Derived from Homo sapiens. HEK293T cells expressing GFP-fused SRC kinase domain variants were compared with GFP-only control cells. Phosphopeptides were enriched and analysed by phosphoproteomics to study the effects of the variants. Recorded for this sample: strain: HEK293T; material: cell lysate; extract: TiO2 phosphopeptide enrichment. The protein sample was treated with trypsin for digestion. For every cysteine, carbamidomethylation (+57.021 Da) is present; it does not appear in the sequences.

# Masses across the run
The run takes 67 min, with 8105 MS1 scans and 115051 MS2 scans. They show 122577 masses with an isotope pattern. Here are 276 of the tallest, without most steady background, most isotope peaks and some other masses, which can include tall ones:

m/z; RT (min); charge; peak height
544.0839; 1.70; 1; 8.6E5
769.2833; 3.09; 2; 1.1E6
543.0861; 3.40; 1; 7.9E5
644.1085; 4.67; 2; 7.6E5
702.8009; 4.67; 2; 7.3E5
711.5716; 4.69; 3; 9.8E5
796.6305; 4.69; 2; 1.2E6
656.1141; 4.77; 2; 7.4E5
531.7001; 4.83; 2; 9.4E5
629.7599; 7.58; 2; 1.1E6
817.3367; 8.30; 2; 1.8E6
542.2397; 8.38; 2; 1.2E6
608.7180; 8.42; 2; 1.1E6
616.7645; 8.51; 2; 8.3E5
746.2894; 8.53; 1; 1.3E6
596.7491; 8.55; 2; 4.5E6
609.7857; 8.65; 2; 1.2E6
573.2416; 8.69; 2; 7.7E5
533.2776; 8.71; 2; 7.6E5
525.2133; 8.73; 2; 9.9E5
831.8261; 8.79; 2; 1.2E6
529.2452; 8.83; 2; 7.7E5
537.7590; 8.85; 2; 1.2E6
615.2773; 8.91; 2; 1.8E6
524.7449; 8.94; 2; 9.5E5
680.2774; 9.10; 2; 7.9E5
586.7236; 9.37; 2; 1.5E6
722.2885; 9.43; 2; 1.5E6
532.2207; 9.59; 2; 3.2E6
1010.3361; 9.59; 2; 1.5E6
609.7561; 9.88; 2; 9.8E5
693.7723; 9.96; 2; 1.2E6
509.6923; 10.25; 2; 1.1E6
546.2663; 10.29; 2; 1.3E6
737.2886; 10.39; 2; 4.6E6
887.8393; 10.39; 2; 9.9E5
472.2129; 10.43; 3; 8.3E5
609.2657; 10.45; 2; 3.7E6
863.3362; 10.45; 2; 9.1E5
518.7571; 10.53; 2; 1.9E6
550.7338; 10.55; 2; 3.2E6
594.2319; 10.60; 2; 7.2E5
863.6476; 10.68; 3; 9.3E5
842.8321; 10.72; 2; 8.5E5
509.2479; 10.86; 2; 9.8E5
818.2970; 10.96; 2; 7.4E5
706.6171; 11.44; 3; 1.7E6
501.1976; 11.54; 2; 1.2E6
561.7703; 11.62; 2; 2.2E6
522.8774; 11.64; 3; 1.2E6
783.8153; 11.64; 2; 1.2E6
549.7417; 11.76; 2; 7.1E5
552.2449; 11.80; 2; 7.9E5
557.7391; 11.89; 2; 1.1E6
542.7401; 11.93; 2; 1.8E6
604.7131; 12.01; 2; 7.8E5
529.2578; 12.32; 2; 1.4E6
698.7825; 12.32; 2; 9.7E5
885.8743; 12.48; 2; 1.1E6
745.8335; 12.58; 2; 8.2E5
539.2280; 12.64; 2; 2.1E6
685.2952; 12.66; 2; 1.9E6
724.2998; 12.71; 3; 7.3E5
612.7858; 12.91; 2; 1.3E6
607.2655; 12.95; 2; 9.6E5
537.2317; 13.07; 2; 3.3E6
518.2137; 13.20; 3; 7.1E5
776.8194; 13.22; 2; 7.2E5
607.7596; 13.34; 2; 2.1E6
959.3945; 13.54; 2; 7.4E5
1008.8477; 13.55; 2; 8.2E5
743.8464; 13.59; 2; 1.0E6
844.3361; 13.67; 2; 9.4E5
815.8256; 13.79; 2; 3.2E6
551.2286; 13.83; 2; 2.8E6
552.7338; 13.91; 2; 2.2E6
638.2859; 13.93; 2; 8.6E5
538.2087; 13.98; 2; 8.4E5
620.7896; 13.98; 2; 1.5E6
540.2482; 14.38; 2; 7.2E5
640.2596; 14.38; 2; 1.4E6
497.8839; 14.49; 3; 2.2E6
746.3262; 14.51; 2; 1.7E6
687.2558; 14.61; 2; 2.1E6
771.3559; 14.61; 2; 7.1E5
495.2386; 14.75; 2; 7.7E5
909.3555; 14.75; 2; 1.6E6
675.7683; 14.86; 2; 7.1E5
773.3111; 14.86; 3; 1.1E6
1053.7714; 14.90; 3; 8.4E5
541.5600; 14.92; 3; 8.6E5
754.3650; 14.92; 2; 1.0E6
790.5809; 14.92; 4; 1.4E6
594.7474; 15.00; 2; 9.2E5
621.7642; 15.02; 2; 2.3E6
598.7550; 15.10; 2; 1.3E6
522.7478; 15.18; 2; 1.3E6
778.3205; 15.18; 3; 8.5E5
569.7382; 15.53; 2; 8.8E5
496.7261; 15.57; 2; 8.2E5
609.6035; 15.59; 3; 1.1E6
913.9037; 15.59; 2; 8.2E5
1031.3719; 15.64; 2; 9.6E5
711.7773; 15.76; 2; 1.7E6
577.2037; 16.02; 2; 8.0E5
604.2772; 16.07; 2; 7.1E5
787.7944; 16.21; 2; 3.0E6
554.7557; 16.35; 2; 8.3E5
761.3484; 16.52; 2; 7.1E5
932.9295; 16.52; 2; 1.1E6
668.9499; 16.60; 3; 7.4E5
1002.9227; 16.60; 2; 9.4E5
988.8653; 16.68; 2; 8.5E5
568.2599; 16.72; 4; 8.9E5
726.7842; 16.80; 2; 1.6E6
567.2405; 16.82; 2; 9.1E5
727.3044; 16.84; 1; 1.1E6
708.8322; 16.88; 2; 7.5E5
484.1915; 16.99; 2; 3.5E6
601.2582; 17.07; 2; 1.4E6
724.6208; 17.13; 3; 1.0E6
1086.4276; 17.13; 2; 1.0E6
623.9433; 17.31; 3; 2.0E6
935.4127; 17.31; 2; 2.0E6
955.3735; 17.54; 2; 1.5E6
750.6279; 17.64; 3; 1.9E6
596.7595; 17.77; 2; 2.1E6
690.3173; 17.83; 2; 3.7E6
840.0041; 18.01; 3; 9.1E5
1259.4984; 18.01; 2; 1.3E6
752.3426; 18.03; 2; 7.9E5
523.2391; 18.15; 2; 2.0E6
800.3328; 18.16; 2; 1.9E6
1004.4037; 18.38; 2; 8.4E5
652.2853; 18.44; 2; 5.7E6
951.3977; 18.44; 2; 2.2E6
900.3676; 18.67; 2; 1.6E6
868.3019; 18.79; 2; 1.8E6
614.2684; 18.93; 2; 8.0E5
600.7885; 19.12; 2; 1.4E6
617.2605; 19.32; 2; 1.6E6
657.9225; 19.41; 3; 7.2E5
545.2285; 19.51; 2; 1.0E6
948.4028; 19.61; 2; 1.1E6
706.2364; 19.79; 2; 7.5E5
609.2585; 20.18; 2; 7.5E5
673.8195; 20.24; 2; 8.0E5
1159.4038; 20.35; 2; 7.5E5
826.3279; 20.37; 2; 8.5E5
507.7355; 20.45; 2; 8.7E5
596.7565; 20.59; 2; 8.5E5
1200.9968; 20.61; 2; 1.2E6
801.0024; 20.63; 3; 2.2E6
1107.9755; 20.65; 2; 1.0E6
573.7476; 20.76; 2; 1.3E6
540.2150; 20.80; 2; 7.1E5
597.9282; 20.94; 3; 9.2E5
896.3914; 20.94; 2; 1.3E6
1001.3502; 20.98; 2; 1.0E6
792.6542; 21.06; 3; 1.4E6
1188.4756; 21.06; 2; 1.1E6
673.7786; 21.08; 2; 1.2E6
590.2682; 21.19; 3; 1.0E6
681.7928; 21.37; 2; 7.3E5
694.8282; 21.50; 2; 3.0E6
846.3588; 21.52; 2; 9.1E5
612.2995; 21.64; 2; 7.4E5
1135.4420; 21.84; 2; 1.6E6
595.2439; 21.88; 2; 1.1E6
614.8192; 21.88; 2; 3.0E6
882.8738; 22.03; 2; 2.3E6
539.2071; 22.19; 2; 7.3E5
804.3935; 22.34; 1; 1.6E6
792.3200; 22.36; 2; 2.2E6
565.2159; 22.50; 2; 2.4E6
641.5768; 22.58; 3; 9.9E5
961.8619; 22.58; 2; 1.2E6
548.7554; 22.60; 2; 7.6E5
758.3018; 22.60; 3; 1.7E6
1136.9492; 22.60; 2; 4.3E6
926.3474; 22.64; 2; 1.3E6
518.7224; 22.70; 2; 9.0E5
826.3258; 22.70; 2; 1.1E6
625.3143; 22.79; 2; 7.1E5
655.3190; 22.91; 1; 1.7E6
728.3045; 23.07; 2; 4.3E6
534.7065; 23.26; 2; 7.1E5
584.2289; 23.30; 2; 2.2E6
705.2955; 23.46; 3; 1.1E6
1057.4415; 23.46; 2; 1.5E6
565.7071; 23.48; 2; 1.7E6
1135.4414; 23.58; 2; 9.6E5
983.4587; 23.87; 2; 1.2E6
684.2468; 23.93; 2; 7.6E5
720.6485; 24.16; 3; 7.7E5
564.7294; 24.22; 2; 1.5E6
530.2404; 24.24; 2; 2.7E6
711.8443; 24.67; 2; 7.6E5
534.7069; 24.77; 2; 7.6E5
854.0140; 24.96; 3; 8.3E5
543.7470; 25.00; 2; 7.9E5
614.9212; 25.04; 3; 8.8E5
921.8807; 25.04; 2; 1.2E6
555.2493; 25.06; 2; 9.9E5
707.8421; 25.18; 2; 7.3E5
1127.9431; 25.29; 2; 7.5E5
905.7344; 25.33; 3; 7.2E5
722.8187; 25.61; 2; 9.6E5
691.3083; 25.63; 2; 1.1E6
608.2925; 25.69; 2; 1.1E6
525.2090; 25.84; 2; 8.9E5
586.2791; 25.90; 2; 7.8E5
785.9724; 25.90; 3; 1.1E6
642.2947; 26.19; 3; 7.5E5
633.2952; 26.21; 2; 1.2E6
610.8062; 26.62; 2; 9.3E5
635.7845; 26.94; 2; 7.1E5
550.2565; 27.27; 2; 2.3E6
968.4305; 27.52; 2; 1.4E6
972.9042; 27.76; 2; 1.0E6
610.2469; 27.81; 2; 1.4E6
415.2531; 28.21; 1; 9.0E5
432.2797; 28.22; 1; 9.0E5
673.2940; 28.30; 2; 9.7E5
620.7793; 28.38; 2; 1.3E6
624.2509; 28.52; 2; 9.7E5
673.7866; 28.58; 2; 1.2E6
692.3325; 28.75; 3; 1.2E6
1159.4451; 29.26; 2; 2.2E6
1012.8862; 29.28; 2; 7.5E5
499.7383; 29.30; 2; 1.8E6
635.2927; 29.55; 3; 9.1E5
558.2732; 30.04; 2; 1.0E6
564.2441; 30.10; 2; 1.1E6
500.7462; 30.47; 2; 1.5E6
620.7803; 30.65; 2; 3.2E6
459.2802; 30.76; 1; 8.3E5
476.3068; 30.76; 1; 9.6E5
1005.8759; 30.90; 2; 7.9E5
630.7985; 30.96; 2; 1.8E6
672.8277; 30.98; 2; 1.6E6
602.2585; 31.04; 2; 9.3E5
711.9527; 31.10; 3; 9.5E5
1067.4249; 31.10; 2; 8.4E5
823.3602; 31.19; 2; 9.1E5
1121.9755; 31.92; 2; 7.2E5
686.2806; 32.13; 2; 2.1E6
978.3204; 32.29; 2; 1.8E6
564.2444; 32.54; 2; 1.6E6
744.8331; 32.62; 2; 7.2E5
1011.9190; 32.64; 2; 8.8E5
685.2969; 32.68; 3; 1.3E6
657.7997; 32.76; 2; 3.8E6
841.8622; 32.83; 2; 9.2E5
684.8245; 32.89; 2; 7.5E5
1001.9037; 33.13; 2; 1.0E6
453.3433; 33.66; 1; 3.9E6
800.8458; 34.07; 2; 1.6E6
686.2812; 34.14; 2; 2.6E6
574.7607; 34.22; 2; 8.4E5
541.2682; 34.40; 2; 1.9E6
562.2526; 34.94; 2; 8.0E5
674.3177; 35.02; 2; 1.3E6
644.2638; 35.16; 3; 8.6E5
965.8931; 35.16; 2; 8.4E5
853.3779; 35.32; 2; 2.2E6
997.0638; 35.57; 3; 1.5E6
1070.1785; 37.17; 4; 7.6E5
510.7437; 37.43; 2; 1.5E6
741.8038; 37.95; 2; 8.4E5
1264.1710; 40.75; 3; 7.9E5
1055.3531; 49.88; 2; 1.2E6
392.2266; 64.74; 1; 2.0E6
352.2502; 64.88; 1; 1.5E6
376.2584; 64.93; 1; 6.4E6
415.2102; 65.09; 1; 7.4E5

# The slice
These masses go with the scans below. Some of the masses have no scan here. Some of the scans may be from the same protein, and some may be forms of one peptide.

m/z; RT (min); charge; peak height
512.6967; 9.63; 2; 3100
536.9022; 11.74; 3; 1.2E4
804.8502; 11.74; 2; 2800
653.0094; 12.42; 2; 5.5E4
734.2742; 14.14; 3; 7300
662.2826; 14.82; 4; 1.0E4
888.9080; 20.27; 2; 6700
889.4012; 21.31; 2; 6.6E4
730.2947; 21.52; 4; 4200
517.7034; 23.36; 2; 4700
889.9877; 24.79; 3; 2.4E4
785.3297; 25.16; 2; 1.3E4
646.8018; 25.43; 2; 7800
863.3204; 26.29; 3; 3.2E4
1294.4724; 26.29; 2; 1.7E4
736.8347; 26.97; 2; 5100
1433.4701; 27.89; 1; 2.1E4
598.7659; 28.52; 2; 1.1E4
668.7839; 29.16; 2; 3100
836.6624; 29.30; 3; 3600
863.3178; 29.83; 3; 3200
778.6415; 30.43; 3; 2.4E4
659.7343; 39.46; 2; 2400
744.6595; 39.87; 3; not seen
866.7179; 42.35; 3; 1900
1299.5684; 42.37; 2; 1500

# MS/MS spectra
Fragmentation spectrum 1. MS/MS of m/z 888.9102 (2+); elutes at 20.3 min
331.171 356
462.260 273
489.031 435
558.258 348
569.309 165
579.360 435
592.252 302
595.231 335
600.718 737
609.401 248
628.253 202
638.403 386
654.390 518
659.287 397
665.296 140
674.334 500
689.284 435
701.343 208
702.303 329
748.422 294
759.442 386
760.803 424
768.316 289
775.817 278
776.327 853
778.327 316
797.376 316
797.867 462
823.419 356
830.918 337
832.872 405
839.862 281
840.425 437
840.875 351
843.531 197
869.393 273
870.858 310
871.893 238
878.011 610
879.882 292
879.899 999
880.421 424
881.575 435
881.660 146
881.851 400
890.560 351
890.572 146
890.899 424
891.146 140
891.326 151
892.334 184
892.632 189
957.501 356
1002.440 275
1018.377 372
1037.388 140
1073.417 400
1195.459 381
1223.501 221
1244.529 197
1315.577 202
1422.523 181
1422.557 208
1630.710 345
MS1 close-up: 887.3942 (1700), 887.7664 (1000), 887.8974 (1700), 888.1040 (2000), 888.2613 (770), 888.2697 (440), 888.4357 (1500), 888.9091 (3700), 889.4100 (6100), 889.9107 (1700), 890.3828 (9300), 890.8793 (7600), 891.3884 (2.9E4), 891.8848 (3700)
Peak identities:
462.260: y4
1422.557: y12
775.817: y13^2 +K
654.390: b6
957.501: b9 +STD
1315.577: b11 +Y[Phospho]D
1630.710: b14 +LSD
1018.377: y8-18
592.252: b10-17^2
879.899: precursor-18^2
Shortlist:
#1 LIKNNASTDY[Phospho]DLSDK	90%

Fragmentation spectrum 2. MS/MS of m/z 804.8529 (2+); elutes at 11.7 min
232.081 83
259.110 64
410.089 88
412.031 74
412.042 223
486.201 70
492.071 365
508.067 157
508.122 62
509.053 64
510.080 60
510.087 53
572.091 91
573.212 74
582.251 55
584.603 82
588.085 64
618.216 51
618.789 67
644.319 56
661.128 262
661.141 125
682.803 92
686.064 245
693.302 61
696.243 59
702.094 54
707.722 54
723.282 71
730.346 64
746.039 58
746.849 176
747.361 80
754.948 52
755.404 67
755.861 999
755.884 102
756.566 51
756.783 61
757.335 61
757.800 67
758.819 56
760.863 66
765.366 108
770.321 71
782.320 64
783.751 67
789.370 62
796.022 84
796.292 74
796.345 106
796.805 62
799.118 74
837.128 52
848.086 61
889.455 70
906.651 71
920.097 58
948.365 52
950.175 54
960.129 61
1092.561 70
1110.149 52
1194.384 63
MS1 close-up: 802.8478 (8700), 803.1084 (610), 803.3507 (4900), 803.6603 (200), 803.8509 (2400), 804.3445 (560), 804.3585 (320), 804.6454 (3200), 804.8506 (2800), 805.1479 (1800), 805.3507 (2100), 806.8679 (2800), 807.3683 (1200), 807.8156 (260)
Peak identities:
889.455: y7
644.319: y5-18
682.803: b13-98^2
723.282: b13-17^2
755.861: precursor-98^2
796.345: precursor-17^2
Shortlist:
#1 HS[Phospho]GASAEVQKEEEK	30%
#2 HSGAS[Phospho]AEVQKEEEK	30%
The doubt is over which residue is modified.

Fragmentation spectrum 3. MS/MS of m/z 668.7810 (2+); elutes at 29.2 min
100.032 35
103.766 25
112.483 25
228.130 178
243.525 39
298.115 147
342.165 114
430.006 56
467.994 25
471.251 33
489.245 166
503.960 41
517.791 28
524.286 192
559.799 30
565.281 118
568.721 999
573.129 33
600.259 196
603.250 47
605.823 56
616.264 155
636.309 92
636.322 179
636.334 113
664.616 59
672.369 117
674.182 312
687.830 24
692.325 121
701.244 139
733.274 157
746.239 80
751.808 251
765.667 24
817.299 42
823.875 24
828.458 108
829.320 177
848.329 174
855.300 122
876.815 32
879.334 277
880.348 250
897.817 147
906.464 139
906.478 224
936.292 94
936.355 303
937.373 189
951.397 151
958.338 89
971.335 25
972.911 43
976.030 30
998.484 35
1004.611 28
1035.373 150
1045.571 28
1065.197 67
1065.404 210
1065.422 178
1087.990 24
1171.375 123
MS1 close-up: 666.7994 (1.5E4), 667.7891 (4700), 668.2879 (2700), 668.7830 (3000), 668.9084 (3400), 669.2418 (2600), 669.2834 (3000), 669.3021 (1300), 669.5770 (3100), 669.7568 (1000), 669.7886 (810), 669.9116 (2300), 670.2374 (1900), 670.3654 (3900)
Peak identities:
489.245: y5
636.309: y6 +F
879.334: y7 +Y[Phospho]
936.355: y8 +G
1065.404: y9 +E
568.721: y10^2 +A
701.244: b6
848.329: b7 +F
616.264: y11-18^2
Shortlist:
#1 SLAEGY[Phospho]FDAAGR	99%

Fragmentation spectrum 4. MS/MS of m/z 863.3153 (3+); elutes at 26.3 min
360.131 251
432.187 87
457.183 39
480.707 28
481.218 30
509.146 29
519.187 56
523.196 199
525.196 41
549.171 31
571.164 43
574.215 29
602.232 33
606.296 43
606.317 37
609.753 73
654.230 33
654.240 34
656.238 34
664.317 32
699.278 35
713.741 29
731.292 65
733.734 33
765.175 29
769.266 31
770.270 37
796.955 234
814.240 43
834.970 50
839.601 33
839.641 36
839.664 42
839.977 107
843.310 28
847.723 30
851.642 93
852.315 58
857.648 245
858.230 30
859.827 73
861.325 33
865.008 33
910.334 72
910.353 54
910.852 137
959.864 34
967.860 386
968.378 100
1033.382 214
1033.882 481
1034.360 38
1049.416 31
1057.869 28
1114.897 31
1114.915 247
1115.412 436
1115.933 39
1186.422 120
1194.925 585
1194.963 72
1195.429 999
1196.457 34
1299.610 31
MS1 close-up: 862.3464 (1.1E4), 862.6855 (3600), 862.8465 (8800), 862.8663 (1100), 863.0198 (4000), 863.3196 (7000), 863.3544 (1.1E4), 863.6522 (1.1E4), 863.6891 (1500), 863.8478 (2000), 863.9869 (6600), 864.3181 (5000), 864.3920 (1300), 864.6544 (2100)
Peak identities:
519.187: y3 +Y[Phospho]EK
480.707: y7^2
609.753: y9^2 +EE
859.827: y12^2 +EQY[Phospho]
910.353: y13^2 +T
967.860: y14^2 +D
1033.382: y15^2 +M
1114.915: y16^2 +Y
1194.925: y17^2 +C
796.955: y17^3
839.641: y18^3 +Q
360.131: b3 +AQC
523.196: b4 +Y
654.240: b5 +M
769.266: b6 +D
1186.422: y17-17^2
852.315: b7-18
857.648: precursor-17^3
1033.882: y15^2 M+1
1115.412: y16^2 M+1
1195.429: y17^2 M+1
Shortlist:
#1 AQCYMDTEQY[Phospho]EEAVRDY[Phospho]EK	99%

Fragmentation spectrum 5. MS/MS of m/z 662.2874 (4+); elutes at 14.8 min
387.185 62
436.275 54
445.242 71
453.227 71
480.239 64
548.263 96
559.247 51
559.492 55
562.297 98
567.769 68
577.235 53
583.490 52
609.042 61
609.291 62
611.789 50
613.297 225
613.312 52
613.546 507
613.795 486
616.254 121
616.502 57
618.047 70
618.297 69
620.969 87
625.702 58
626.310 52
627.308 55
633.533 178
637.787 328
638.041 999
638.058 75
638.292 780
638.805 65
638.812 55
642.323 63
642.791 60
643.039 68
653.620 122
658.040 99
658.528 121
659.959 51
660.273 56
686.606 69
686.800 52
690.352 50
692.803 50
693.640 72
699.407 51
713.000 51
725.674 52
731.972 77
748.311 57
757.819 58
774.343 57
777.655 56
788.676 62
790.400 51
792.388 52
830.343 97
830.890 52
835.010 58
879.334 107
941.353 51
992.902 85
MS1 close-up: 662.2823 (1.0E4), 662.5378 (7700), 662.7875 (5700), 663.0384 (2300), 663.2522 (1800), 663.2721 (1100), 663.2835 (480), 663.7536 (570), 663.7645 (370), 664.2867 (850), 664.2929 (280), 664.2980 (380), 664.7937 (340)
Peak identities:
790.400: y6
445.242: y7^2 +V
692.803: y12^2
731.972: y18^3
777.655: y19^3 +H
583.490: y19^4
616.254: y20^4 +M
453.227: b4
548.263: b9^2
660.273: b11^2 +S[Phospho]G
879.334: b15^2
992.902: b17^2 +VQ
387.185: y3-18
686.800: b12-18^2
830.343: b15-98^2
637.787: precursor-98^4
658.040: precursor-17^4
616.502: y20^4 M+1
Shortlist:
#1 ALMHHPDRHS[Phospho]GAS[Phospho]AEVQKEEEK	90%

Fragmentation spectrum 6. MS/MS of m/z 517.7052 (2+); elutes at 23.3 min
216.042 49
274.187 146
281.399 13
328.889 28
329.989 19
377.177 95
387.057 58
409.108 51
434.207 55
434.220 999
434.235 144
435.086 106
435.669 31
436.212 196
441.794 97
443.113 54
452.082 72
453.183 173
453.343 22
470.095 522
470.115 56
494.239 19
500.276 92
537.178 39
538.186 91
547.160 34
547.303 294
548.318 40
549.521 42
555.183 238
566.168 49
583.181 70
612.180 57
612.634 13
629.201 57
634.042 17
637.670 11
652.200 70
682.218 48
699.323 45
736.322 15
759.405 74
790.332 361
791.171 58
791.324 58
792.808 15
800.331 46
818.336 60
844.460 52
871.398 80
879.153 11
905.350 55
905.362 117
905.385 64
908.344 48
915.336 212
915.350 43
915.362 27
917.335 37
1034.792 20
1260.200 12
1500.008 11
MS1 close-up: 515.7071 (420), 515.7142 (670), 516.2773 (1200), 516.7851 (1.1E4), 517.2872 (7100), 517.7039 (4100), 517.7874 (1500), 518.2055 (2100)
Peak identities:
274.187: y2 +VR
434.220: y3 +C
547.303: y4 +I
790.332: y5 +Y[Phospho]
905.362: y6 +D
453.183: y6^2
470.095: b3-18
583.181: b4-18
216.042: Imm-Y(ph)
Shortlist:
#1 EDY[Phospho]ICVR	99%

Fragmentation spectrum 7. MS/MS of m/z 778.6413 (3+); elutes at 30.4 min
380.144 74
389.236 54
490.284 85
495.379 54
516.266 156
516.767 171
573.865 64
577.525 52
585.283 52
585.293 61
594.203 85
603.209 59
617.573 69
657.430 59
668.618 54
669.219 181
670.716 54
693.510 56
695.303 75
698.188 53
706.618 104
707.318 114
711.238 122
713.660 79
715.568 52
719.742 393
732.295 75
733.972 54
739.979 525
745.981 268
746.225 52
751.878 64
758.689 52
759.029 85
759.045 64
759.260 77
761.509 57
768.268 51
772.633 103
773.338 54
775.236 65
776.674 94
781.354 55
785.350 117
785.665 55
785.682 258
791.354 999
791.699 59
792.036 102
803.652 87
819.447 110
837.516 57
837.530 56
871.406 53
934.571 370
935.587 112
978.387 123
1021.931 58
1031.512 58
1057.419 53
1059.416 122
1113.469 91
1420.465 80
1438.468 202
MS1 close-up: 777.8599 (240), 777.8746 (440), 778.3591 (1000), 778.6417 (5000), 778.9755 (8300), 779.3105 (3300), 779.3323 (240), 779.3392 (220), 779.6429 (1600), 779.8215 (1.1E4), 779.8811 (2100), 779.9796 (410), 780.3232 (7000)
Peak identities:
389.236: y3 +ELK
490.284: y4 +T
819.447: y7 +SEI
1031.512: y9 +PD
516.266: y9^2
1059.416: y18^2
706.618: y18^3
380.144: b3 +DTY
603.209: b11-98^2
745.981: precursor-98^3
772.633: precursor-18^3
516.767: y9^2 M+1
Shortlist:
#1 DTYSDRSGS[Phospho]SS[Phospho]PDSEITELK	15%
#2 DTYSDRSGSS[Phospho]S[Phospho]PDSEITELK	10%
#3 DTYSDRS[Phospho]GSSS[Phospho]PDSEITELK	10%
#4 DTYSDRSGS[Phospho]S[Phospho]SPDSEITELK	5%
The doubt is over which residue is modified.

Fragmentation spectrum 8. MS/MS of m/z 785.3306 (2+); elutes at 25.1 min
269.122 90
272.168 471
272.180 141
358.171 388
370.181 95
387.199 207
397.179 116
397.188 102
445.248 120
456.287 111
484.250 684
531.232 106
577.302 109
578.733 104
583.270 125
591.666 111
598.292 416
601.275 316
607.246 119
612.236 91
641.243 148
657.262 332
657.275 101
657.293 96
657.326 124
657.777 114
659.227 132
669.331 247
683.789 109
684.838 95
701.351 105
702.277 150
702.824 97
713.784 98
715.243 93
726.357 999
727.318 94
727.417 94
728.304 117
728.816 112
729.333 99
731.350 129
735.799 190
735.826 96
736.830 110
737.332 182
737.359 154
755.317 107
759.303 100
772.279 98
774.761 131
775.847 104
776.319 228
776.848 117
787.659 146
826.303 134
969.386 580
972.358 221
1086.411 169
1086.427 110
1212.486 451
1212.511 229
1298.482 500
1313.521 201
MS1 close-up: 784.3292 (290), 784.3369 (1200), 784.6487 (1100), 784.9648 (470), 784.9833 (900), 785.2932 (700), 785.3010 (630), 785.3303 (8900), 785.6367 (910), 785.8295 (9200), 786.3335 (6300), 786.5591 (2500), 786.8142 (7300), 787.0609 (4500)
Peak identities:
272.168: y2 +PR
387.199: y3 +D
484.250: y4 +P
598.292: y5 +N
669.331: y6 +A
726.357: y7 +G
969.386: y8 +Y[Phospho]
1212.486: y10 +GW
1313.521: y11 +T
657.275: y11^2
728.304: y13^2 +AA
358.171: b5
601.275: b7 +GW
972.358: b10 +Y[Phospho]GA
1086.411: b11 +N
1298.482: b13 +PD
683.789: y12-18^2
397.179: b6-18
583.270: b7-18
826.303: b8-18
776.319: precursor-18^2
657.777: y11^2 M+1
Shortlist:
#1 GGAATGWY[Phospho]GANPDPR	99%

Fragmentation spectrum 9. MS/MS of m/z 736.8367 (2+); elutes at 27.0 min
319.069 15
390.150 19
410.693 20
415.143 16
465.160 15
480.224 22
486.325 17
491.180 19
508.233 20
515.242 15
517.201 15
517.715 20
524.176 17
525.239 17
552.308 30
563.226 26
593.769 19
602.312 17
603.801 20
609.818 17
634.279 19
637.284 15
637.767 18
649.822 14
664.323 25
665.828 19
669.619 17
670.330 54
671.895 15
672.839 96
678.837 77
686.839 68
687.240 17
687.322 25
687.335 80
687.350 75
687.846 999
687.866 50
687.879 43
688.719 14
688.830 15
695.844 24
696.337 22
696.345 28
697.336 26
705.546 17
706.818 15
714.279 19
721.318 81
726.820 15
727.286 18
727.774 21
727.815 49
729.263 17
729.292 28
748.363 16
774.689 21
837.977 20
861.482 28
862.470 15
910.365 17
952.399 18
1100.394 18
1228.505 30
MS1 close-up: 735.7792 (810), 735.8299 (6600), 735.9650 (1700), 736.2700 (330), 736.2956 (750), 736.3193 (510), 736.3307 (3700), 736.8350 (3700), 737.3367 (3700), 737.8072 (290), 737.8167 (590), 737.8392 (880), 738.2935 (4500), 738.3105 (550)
Peak identities:
861.482: y7
552.308: y9^2 +NK
609.818: y10^2 +D
602.312: y5-17
687.846: precursor-98^2
Shortlist:
#1 S[Phospho]SDNKLEETLTR	70%
#2 SS[Phospho]DNKLEETLTR	20%
The doubt is over which residue is modified.

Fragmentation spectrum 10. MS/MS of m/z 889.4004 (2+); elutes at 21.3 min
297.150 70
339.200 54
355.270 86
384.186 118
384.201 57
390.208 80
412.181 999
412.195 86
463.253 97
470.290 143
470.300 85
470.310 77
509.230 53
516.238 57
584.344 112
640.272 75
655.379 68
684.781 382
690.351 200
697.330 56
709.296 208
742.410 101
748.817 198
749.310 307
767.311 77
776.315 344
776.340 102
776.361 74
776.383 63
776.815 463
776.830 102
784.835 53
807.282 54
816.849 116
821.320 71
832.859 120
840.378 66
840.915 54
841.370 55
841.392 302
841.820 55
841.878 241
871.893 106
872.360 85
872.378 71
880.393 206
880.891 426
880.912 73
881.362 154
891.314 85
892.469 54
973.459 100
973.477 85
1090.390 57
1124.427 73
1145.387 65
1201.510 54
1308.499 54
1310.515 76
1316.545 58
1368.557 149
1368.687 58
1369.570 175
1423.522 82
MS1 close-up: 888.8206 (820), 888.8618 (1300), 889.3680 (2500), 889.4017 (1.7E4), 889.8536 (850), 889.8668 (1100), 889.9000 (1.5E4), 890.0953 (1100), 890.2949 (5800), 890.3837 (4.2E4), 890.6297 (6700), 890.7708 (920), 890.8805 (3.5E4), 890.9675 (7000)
Peak identities:
1308.499: y11
1423.522: y12 +N[Deamidated]
776.315: y13^2 +K
832.859: y14^2 +I
355.270: b3 +LIK
470.300: b4 +N[Deamidated]
584.344: b5 +N
655.379: b6 +A
742.410: b7 +S
1201.510: b10 +T[Phospho]DY
1316.545: b11 +D
767.311: y13-18^2
880.393: precursor-18^2
880.891: precursor-17^2
Shortlist:
#1 LIKN[Deamidated]NAST[Phospho]DYDLSDK	40%

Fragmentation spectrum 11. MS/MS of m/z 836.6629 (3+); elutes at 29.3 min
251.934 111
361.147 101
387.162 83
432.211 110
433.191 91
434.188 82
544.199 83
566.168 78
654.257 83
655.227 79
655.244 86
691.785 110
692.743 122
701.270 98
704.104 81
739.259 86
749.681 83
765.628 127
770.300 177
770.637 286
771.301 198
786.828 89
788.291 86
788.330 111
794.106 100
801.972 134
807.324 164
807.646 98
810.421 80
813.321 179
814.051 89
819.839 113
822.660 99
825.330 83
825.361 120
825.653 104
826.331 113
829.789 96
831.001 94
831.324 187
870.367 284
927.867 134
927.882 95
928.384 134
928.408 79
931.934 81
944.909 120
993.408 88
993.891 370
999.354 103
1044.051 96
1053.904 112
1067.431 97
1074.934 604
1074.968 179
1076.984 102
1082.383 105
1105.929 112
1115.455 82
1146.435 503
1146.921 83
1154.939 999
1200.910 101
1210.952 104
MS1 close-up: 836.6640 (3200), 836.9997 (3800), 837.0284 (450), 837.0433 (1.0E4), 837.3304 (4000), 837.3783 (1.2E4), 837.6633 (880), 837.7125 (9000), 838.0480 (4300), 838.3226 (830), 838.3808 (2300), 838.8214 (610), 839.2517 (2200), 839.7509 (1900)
Relative to scan 4, the neutral mass is about 79.96 Da lighter. Moved by the same mass, divided by the ion's charge: that scan's y12^2 to 819.839, y13^2 to 870.367, y14^2 to 927.882, y15^2 to 993.408, y16^2 to 1074.934.
Peak identities:
819.839: y12^2
870.367: y13^2 +T
927.882: y14^2 +D
993.408: y15^2 +M
1074.934: y16^2 +Y
1154.939: y17^2 +C
770.300: y17^3
999.354: b8
432.211: y7-17^2
1146.435: y17-17^2
831.001: precursor-17^3
770.637: y17^3 M+1
928.384: y14^2 M+1
Shortlist:
#1 AQCYMDTEQY[Phospho]EEAVRDYEK	70%
#2 AQCYMDTEQYEEAVRDY[Phospho]EK	15%
The doubt is over which residue is modified.

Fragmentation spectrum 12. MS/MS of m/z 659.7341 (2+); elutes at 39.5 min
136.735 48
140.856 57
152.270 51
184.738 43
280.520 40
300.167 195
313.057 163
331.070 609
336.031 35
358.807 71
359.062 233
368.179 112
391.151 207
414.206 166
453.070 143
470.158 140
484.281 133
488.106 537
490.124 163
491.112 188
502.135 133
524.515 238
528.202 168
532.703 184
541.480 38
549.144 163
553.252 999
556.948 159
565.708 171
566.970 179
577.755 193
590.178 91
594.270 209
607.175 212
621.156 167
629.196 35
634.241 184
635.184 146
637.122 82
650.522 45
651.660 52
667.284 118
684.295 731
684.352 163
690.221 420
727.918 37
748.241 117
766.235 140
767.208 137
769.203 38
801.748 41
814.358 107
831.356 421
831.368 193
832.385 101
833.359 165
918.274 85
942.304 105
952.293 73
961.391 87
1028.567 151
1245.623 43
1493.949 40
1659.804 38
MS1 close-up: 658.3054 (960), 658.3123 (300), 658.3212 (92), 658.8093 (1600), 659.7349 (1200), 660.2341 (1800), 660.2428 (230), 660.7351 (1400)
Peak identities:
553.252: y4
684.295: y5 +M
831.356: y6 +F
359.062: b2 +DY[Phospho]
488.106: b3 +E
635.184: b4 +F
952.293: b6 +MW
331.070: a2
607.175: a4
Shortlist:
#1 DY[Phospho]EFMWNPH	98%

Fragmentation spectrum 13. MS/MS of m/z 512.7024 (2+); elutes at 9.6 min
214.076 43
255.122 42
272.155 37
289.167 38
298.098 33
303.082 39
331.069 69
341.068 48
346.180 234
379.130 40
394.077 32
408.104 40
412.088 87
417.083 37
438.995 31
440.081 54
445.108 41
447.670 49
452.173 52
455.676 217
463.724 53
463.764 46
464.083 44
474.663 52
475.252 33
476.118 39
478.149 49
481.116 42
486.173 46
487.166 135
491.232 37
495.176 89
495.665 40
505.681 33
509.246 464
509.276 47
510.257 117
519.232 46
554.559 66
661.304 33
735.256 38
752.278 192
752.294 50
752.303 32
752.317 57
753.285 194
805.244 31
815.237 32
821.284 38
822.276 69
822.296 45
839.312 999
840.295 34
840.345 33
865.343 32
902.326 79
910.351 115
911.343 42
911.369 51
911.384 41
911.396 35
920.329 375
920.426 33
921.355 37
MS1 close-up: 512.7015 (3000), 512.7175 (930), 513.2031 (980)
Peak identities:
289.167: y2 +NR
346.180: y3 +G
509.246: y4 +Y
255.122: y4^2
752.278: y5 +Y[Phospho]
839.312: y6 +S
910.351: y7 +A
455.676: y7^2
735.256: y5-17
821.284: y6-18
822.276: y6-17
331.069: int. SY[Phospho]
Shortlist:
#1 NASY[Phospho]YGNR	90%

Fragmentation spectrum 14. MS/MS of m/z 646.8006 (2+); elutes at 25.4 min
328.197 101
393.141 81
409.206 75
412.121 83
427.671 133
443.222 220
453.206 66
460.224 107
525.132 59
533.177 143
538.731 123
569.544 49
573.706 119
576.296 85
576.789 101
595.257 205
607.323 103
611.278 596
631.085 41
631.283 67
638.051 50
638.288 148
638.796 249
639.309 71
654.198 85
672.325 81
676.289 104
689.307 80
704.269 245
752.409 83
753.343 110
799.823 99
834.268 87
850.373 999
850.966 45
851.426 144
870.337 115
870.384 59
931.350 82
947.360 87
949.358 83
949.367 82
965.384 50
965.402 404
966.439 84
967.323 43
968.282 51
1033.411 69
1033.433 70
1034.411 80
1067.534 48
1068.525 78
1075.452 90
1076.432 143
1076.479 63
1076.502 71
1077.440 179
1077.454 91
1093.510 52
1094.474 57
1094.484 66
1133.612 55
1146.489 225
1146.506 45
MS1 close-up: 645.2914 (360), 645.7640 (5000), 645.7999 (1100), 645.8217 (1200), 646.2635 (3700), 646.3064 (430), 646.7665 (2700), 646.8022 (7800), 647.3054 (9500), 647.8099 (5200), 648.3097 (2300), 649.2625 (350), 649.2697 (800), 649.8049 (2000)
Peak identities:
850.373: y6
965.402: y7 +D
611.278: y9^2 +KQ
328.197: b3 +AKQ
443.222: b4 +D
870.337: b7 +PSY[Phospho]
1033.411: b8 +Y
1146.489: b9 +L
1075.452: y8-18
1076.432: y8-17
638.288: precursor-17^2
704.269: int. PSY[Phospho]YL
1034.411: b8 M+1
1077.440: y8-17 M+1
Shortlist:
#1 AKQDPSY[Phospho]YLK	85%
#2 AKQDPSYY[Phospho]LK	15%
The doubt is over which residue is modified.

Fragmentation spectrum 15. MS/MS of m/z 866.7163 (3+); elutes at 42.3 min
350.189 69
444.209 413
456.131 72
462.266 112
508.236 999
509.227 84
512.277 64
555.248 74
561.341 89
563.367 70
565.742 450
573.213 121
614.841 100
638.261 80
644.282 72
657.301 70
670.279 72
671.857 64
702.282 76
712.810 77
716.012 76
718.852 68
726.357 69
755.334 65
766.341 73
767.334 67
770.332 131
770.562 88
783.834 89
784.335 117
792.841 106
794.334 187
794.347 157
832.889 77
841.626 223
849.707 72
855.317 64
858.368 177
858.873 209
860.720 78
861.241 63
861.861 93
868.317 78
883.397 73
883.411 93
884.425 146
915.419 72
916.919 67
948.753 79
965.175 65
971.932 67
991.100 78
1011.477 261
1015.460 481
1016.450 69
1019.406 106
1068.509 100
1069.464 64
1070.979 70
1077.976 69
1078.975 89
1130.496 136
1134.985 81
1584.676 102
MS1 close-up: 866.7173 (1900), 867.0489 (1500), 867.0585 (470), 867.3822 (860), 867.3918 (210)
Peak identities:
462.266: y4
561.341: y5 +V
1015.460: y8 +PNY[Phospho]
508.236: y8^2
1130.496: y9 +D
565.742: y9^2
794.334: y14^2
858.368: y15^2 +Q
971.932: y17^2 +NL
1077.976: y19^2 +PD
1134.985: y20^2 +N
444.209: b4
770.332: b7 +PDN
883.411: b8 +L
1011.477: b9 +Q
1068.509: b10 +G
1069.464: y19-17^2
860.720: precursor-18^3
858.873: y15^2 M+1
Shortlist:
#1 TDLNPDNLQGGDDLDPNY[Phospho]VLSSR	99%

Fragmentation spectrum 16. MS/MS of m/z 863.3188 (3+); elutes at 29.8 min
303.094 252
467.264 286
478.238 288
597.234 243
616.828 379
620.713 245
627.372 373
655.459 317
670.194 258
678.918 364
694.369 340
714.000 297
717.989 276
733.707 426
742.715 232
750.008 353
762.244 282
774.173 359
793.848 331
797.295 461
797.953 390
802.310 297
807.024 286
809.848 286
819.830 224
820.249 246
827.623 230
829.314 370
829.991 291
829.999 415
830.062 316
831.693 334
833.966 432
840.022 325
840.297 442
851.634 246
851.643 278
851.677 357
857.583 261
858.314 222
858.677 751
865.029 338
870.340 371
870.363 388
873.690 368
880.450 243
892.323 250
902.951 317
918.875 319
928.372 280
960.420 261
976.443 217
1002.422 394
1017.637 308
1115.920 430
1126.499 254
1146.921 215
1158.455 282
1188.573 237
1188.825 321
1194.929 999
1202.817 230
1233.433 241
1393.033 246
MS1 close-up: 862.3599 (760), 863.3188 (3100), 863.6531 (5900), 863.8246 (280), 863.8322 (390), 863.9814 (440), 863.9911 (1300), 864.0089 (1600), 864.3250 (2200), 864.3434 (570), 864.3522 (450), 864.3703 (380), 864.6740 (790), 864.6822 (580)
Peak identities:
880.450: y7
819.830: y12^2
870.363: y13^2 +T
1194.929: y17^2
918.875: y14-18^2
Shortlist:
#1 AQCY[Phospho]MDTEQY[Phospho]EEAVRDYEK	40%
#2 AQCY[Phospho]MDTEQYEEAVRDY[Phospho]EK	20%
The doubt is over which residue is modified.

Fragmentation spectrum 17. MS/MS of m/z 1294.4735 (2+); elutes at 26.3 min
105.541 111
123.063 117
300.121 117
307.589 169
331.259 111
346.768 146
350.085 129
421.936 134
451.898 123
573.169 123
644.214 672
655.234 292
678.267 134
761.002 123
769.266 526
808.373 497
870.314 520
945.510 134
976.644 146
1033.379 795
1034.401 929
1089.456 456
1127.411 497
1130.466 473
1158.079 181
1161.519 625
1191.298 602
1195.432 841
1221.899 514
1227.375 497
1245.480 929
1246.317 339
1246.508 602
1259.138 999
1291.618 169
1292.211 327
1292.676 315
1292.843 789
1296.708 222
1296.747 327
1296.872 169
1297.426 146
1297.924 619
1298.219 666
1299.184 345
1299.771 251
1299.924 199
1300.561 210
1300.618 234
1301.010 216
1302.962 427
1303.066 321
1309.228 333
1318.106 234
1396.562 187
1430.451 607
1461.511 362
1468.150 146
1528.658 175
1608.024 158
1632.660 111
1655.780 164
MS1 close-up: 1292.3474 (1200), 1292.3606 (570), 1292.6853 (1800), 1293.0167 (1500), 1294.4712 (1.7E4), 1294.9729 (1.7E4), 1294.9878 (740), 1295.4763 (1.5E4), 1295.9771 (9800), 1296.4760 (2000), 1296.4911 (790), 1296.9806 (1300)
Peak identities:
1089.456: y8
1461.511: y10 +Y[Phospho]E
1033.379: y15^2
769.266: b6
870.314: b7 +T
1127.411: b9 +EQ
1245.480: precursor-98^2
Shortlist:
#1 AQCYMDTEQY[Phospho]EEAVRDY[Phospho]EK	90%

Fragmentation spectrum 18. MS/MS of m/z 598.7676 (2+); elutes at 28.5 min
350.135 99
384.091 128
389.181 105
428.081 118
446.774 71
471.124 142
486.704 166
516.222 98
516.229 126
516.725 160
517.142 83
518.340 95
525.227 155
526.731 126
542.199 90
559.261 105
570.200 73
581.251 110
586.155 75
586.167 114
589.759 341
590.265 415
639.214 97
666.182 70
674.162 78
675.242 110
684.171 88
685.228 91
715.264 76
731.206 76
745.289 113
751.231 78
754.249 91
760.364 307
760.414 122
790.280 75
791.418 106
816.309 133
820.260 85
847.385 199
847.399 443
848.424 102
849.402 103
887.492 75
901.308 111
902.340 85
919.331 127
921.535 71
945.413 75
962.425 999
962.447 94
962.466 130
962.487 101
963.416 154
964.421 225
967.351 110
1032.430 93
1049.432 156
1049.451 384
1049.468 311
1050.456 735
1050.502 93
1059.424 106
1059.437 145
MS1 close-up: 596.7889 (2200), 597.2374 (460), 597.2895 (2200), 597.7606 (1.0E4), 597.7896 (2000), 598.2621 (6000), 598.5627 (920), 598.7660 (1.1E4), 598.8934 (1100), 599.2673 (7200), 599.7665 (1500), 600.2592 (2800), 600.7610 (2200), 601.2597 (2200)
Peak identities:
760.364: y6
847.399: y7 +S
962.425: y8 +D
1049.451: y9 +S
525.227: y9^2
350.135: b3 +FSD
751.231: b6 +SY[Phospho]A
945.413: y8-17
1032.430: y9-17
516.229: y9-18^2
516.725: y9-17^2
820.260: b7-18
919.331: b8-18
589.759: precursor-18^2
590.265: precursor-18^2 M+1
Shortlist:
#1 FSDSY[Phospho]ASVIK	99%

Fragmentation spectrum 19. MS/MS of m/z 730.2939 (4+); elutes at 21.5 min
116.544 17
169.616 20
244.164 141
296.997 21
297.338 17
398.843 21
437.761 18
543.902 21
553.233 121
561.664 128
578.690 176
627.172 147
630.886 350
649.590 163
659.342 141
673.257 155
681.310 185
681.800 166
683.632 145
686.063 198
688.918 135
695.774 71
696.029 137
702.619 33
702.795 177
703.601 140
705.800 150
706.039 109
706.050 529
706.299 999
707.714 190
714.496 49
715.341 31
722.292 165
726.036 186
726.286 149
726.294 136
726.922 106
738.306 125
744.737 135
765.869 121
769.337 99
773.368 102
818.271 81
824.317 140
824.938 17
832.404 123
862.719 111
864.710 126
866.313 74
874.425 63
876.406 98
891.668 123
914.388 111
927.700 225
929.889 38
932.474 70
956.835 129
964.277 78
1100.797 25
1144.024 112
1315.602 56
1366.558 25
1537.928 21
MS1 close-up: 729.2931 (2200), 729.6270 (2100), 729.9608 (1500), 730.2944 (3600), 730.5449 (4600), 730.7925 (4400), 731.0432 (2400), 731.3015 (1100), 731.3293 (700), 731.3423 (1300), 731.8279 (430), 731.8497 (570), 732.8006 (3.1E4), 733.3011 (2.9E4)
Peak identities:
244.164: y2 +PK
773.368: y7
874.425: y8 +T
715.341: y13^2
765.869: y14^2 +T
927.700: y23^3
696.029: y23^4
964.277: b7
705.800: precursor-98^4
726.036: precursor-17^4
726.286: precursor-17^4 M+1
Shortlist:
#1 HHY[Phospho]DSDEKS[Phospho]ETRENGVTDDLDAPK	55%
#2 HHYDS[Phospho]DEKS[Phospho]ETRENGVTDDLDAPK	25%
The doubt is over which residue is modified.

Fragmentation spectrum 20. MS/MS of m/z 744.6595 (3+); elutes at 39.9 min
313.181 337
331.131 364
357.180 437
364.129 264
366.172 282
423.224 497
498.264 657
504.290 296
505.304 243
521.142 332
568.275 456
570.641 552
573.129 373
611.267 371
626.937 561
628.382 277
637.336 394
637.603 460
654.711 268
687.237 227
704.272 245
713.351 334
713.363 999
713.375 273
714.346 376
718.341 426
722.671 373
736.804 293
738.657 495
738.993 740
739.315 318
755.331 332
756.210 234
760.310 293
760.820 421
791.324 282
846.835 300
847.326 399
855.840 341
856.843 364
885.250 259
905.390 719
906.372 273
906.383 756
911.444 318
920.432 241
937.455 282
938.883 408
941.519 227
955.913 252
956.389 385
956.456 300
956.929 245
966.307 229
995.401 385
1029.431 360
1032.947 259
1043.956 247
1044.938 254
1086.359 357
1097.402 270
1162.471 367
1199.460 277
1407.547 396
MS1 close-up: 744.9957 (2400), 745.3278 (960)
Peak identities:
498.264: y4
713.363: y6 +SQ
357.180: y6^2
791.324: y12^2
855.840: y13^2 +E
905.390: y14^2 +V
955.913: y15^2 +T
637.603: y15^3
423.224: b4
1162.471: b9
760.310: b12^2 +EDI
846.835: y13-18^2
847.326: y13-17^2
504.290: b5-18
738.657: precursor-18^3
738.993: precursor-17^3
Shortlist:
#1 [Gln->pyro-Glu]-QPLTVEHMY[Phospho]EDISQDHVK	90%

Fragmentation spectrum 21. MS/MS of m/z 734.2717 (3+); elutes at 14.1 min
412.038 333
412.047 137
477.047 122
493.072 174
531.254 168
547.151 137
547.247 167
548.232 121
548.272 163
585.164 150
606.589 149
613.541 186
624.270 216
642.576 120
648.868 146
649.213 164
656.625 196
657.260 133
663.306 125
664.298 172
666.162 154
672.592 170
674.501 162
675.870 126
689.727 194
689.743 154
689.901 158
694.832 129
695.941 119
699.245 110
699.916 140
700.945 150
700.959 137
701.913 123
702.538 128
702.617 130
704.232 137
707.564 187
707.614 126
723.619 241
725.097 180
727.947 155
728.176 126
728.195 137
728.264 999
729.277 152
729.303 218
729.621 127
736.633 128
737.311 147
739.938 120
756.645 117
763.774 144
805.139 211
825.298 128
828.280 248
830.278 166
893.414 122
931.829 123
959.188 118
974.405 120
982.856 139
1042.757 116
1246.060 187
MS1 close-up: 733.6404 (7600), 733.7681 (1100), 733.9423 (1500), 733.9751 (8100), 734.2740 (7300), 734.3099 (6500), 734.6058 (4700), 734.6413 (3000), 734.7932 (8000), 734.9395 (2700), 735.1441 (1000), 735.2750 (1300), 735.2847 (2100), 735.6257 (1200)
Peak identities:
763.774: b11^2
828.280: b12^2 +E
704.232: b10-18^2
728.264: precursor-18^3
Shortlist:
#1 THTGERPY[Phospho]Y[Phospho]CTEPGCGR	40%
#2 T[Phospho]HTGERPYY[Phospho]CTEPGCGR	10%
The doubt is over which residue is modified.

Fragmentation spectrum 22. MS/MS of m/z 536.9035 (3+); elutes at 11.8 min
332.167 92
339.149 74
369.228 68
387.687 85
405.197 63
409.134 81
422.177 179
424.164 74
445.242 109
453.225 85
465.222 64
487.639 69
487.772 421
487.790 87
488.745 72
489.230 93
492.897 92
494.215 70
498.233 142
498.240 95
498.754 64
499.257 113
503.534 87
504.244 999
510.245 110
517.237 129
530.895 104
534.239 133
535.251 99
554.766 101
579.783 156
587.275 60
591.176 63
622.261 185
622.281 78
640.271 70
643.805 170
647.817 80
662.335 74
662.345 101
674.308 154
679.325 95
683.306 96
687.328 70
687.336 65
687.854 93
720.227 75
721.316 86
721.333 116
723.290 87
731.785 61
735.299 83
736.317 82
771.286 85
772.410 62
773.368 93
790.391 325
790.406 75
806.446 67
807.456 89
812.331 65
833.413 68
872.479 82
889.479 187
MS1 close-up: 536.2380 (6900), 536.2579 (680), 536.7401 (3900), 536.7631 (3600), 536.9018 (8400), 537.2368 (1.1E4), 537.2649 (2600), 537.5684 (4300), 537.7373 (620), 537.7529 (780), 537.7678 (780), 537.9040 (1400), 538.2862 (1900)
Peak identities:
405.197: y3 +EEK
534.239: y4 +E
662.335: y5 +K
790.391: y6 +Q
736.317: y13^2
720.227: b7
731.785: b13^2
773.368: y6-17
579.783: y10-98^2
643.805: y12-98^2
687.328: y13-98^2
422.177: b5-98
622.261: b7-98
721.333: b8-98
723.290: b13-17^2
504.244: precursor-98^3
530.895: precursor-18^3
Shortlist:
#1 HSGAS[Phospho]AEVQKEEEK	95%
#2 HS[Phospho]GASAEVQKEEEK	5%
The doubt is over which residue is modified.

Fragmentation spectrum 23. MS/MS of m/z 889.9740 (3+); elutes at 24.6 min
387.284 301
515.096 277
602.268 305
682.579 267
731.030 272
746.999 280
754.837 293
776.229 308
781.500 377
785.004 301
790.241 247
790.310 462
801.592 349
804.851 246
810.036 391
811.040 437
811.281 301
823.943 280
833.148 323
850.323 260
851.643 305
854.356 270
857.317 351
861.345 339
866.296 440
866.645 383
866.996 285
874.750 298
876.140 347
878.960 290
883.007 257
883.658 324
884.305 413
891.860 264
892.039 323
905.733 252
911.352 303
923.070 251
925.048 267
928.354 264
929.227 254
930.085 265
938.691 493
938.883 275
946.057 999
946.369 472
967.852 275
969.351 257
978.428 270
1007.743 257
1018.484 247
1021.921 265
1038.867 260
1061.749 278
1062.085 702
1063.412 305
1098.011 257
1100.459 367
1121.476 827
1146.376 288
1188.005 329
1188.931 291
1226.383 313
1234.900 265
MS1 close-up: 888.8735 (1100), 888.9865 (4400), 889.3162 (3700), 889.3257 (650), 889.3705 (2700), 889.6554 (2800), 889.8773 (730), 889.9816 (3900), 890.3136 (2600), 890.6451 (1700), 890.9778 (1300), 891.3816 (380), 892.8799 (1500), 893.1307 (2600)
Peak identities:
790.310: y5
967.852: y14^2
1234.900: y17^2 +CY[Phospho]M
866.296: y18^3 +Q
1146.376: y16-17^2
1226.383: y17-17^2
857.317: precursor-98^3
884.305: precursor-17^3
Shortlist:
#1 AQCY[Phospho]MDTEQY[Phospho]EEAVRDY[Phospho]EK	30%
#2 AQCY[Phospho]MDT[Phospho]EQYEEAVRDY[Phospho]EK	5%
The doubt is over which residue is modified.

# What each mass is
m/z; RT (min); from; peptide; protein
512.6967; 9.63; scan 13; NASY[Phospho]YGNR; DNAJC7
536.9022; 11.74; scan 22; HSGAS[Phospho]AEVQKEEEK (site uncertain); DNAJC7
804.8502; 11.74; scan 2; HS[Phospho]GASAEVQKEEEK (only a guess); DNAJC7, if the peptide is right
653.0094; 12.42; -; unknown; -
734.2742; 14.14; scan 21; THTGERPY[Phospho]Y[Phospho]CTEPGCGR (only a guess); ZNF143, if the peptide is right
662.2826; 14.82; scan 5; ALMHHPDRHS[Phospho]GAS[Phospho]AEVQKEEEK; DNAJC7
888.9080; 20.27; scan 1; LIKNNASTDY[Phospho]DLSDK; RPL3
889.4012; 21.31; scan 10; LIKN[Deamidated]NAST[Phospho]DYDLSDK (only a guess); RPL3, if the peptide is right
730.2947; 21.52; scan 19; HHY[Phospho]DSDEKS[Phospho]ETRENGVTDDLDAPK (uncertain); DDX50, if the peptide is right
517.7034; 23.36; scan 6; EDY[Phospho]ICVR; KDM5B
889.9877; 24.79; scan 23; AQCY[Phospho]MDTEQY[Phospho]EEAVRDY[Phospho]EK (only a guess); DNAJC7, if the peptide is right
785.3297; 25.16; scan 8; GGAATGWY[Phospho]GANPDPR; NKX2-4
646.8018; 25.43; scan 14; AKQDPSY[Phospho]YLK (site uncertain); PPIL2
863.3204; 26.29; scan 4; AQCYMDTEQY[Phospho]EEAVRDY[Phospho]EK; DNAJC7
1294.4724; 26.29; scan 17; AQCYMDTEQY[Phospho]EEAVRDY[Phospho]EK; DNAJC7
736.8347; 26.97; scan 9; S[Phospho]SDNKLEETLTR (site uncertain); DDX50
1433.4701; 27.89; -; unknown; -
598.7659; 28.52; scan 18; FSDSY[Phospho]ASVIK; CTPS1
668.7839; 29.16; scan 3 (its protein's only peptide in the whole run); SLAEGY[Phospho]FDAAGR; LANCL1 (rests on one peptide)
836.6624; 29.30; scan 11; AQCYMDTEQY[Phospho]EEAVRDYEK (site uncertain); DNAJC7
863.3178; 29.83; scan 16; AQCY[Phospho]MDTEQY[Phospho]EEAVRDYEK (only a guess); DNAJC7, if the peptide is right
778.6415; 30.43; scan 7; DTYSDRSGS[Phospho]SS[Phospho]PDSEITELK (only a guess); CTPS1, if the peptide is right
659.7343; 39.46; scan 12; DY[Phospho]EFMWNPH; CKB
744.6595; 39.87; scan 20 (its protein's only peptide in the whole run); [Gln->pyro-Glu]-QPLTVEHMY[Phospho]EDISQDHVK; ATG3 (rests on one peptide)
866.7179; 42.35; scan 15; TDLNPDNLQGGDDLDPNY[Phospho]VLSSR; CKB
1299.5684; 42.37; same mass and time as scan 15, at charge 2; TDLNPDNLQGGDDLDPNY[Phospho]VLSSR; CKB

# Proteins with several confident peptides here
- Scans 4, 5, 11, 13, 17 and 22: 4 peptides of DnaJ homolog subfamily C member 7 (DNAJC7, Q99615). These scans cover residues 61-68, 335-353 and 405-426 of its 494 residues. Scans 2, 16 and 23 may belong here too.
- Scans 12 and 15: 2 peptides of Creatine kinase B-type (CKB, P12277). These scans cover residues 108-130 and 268-276 of its 381 residues.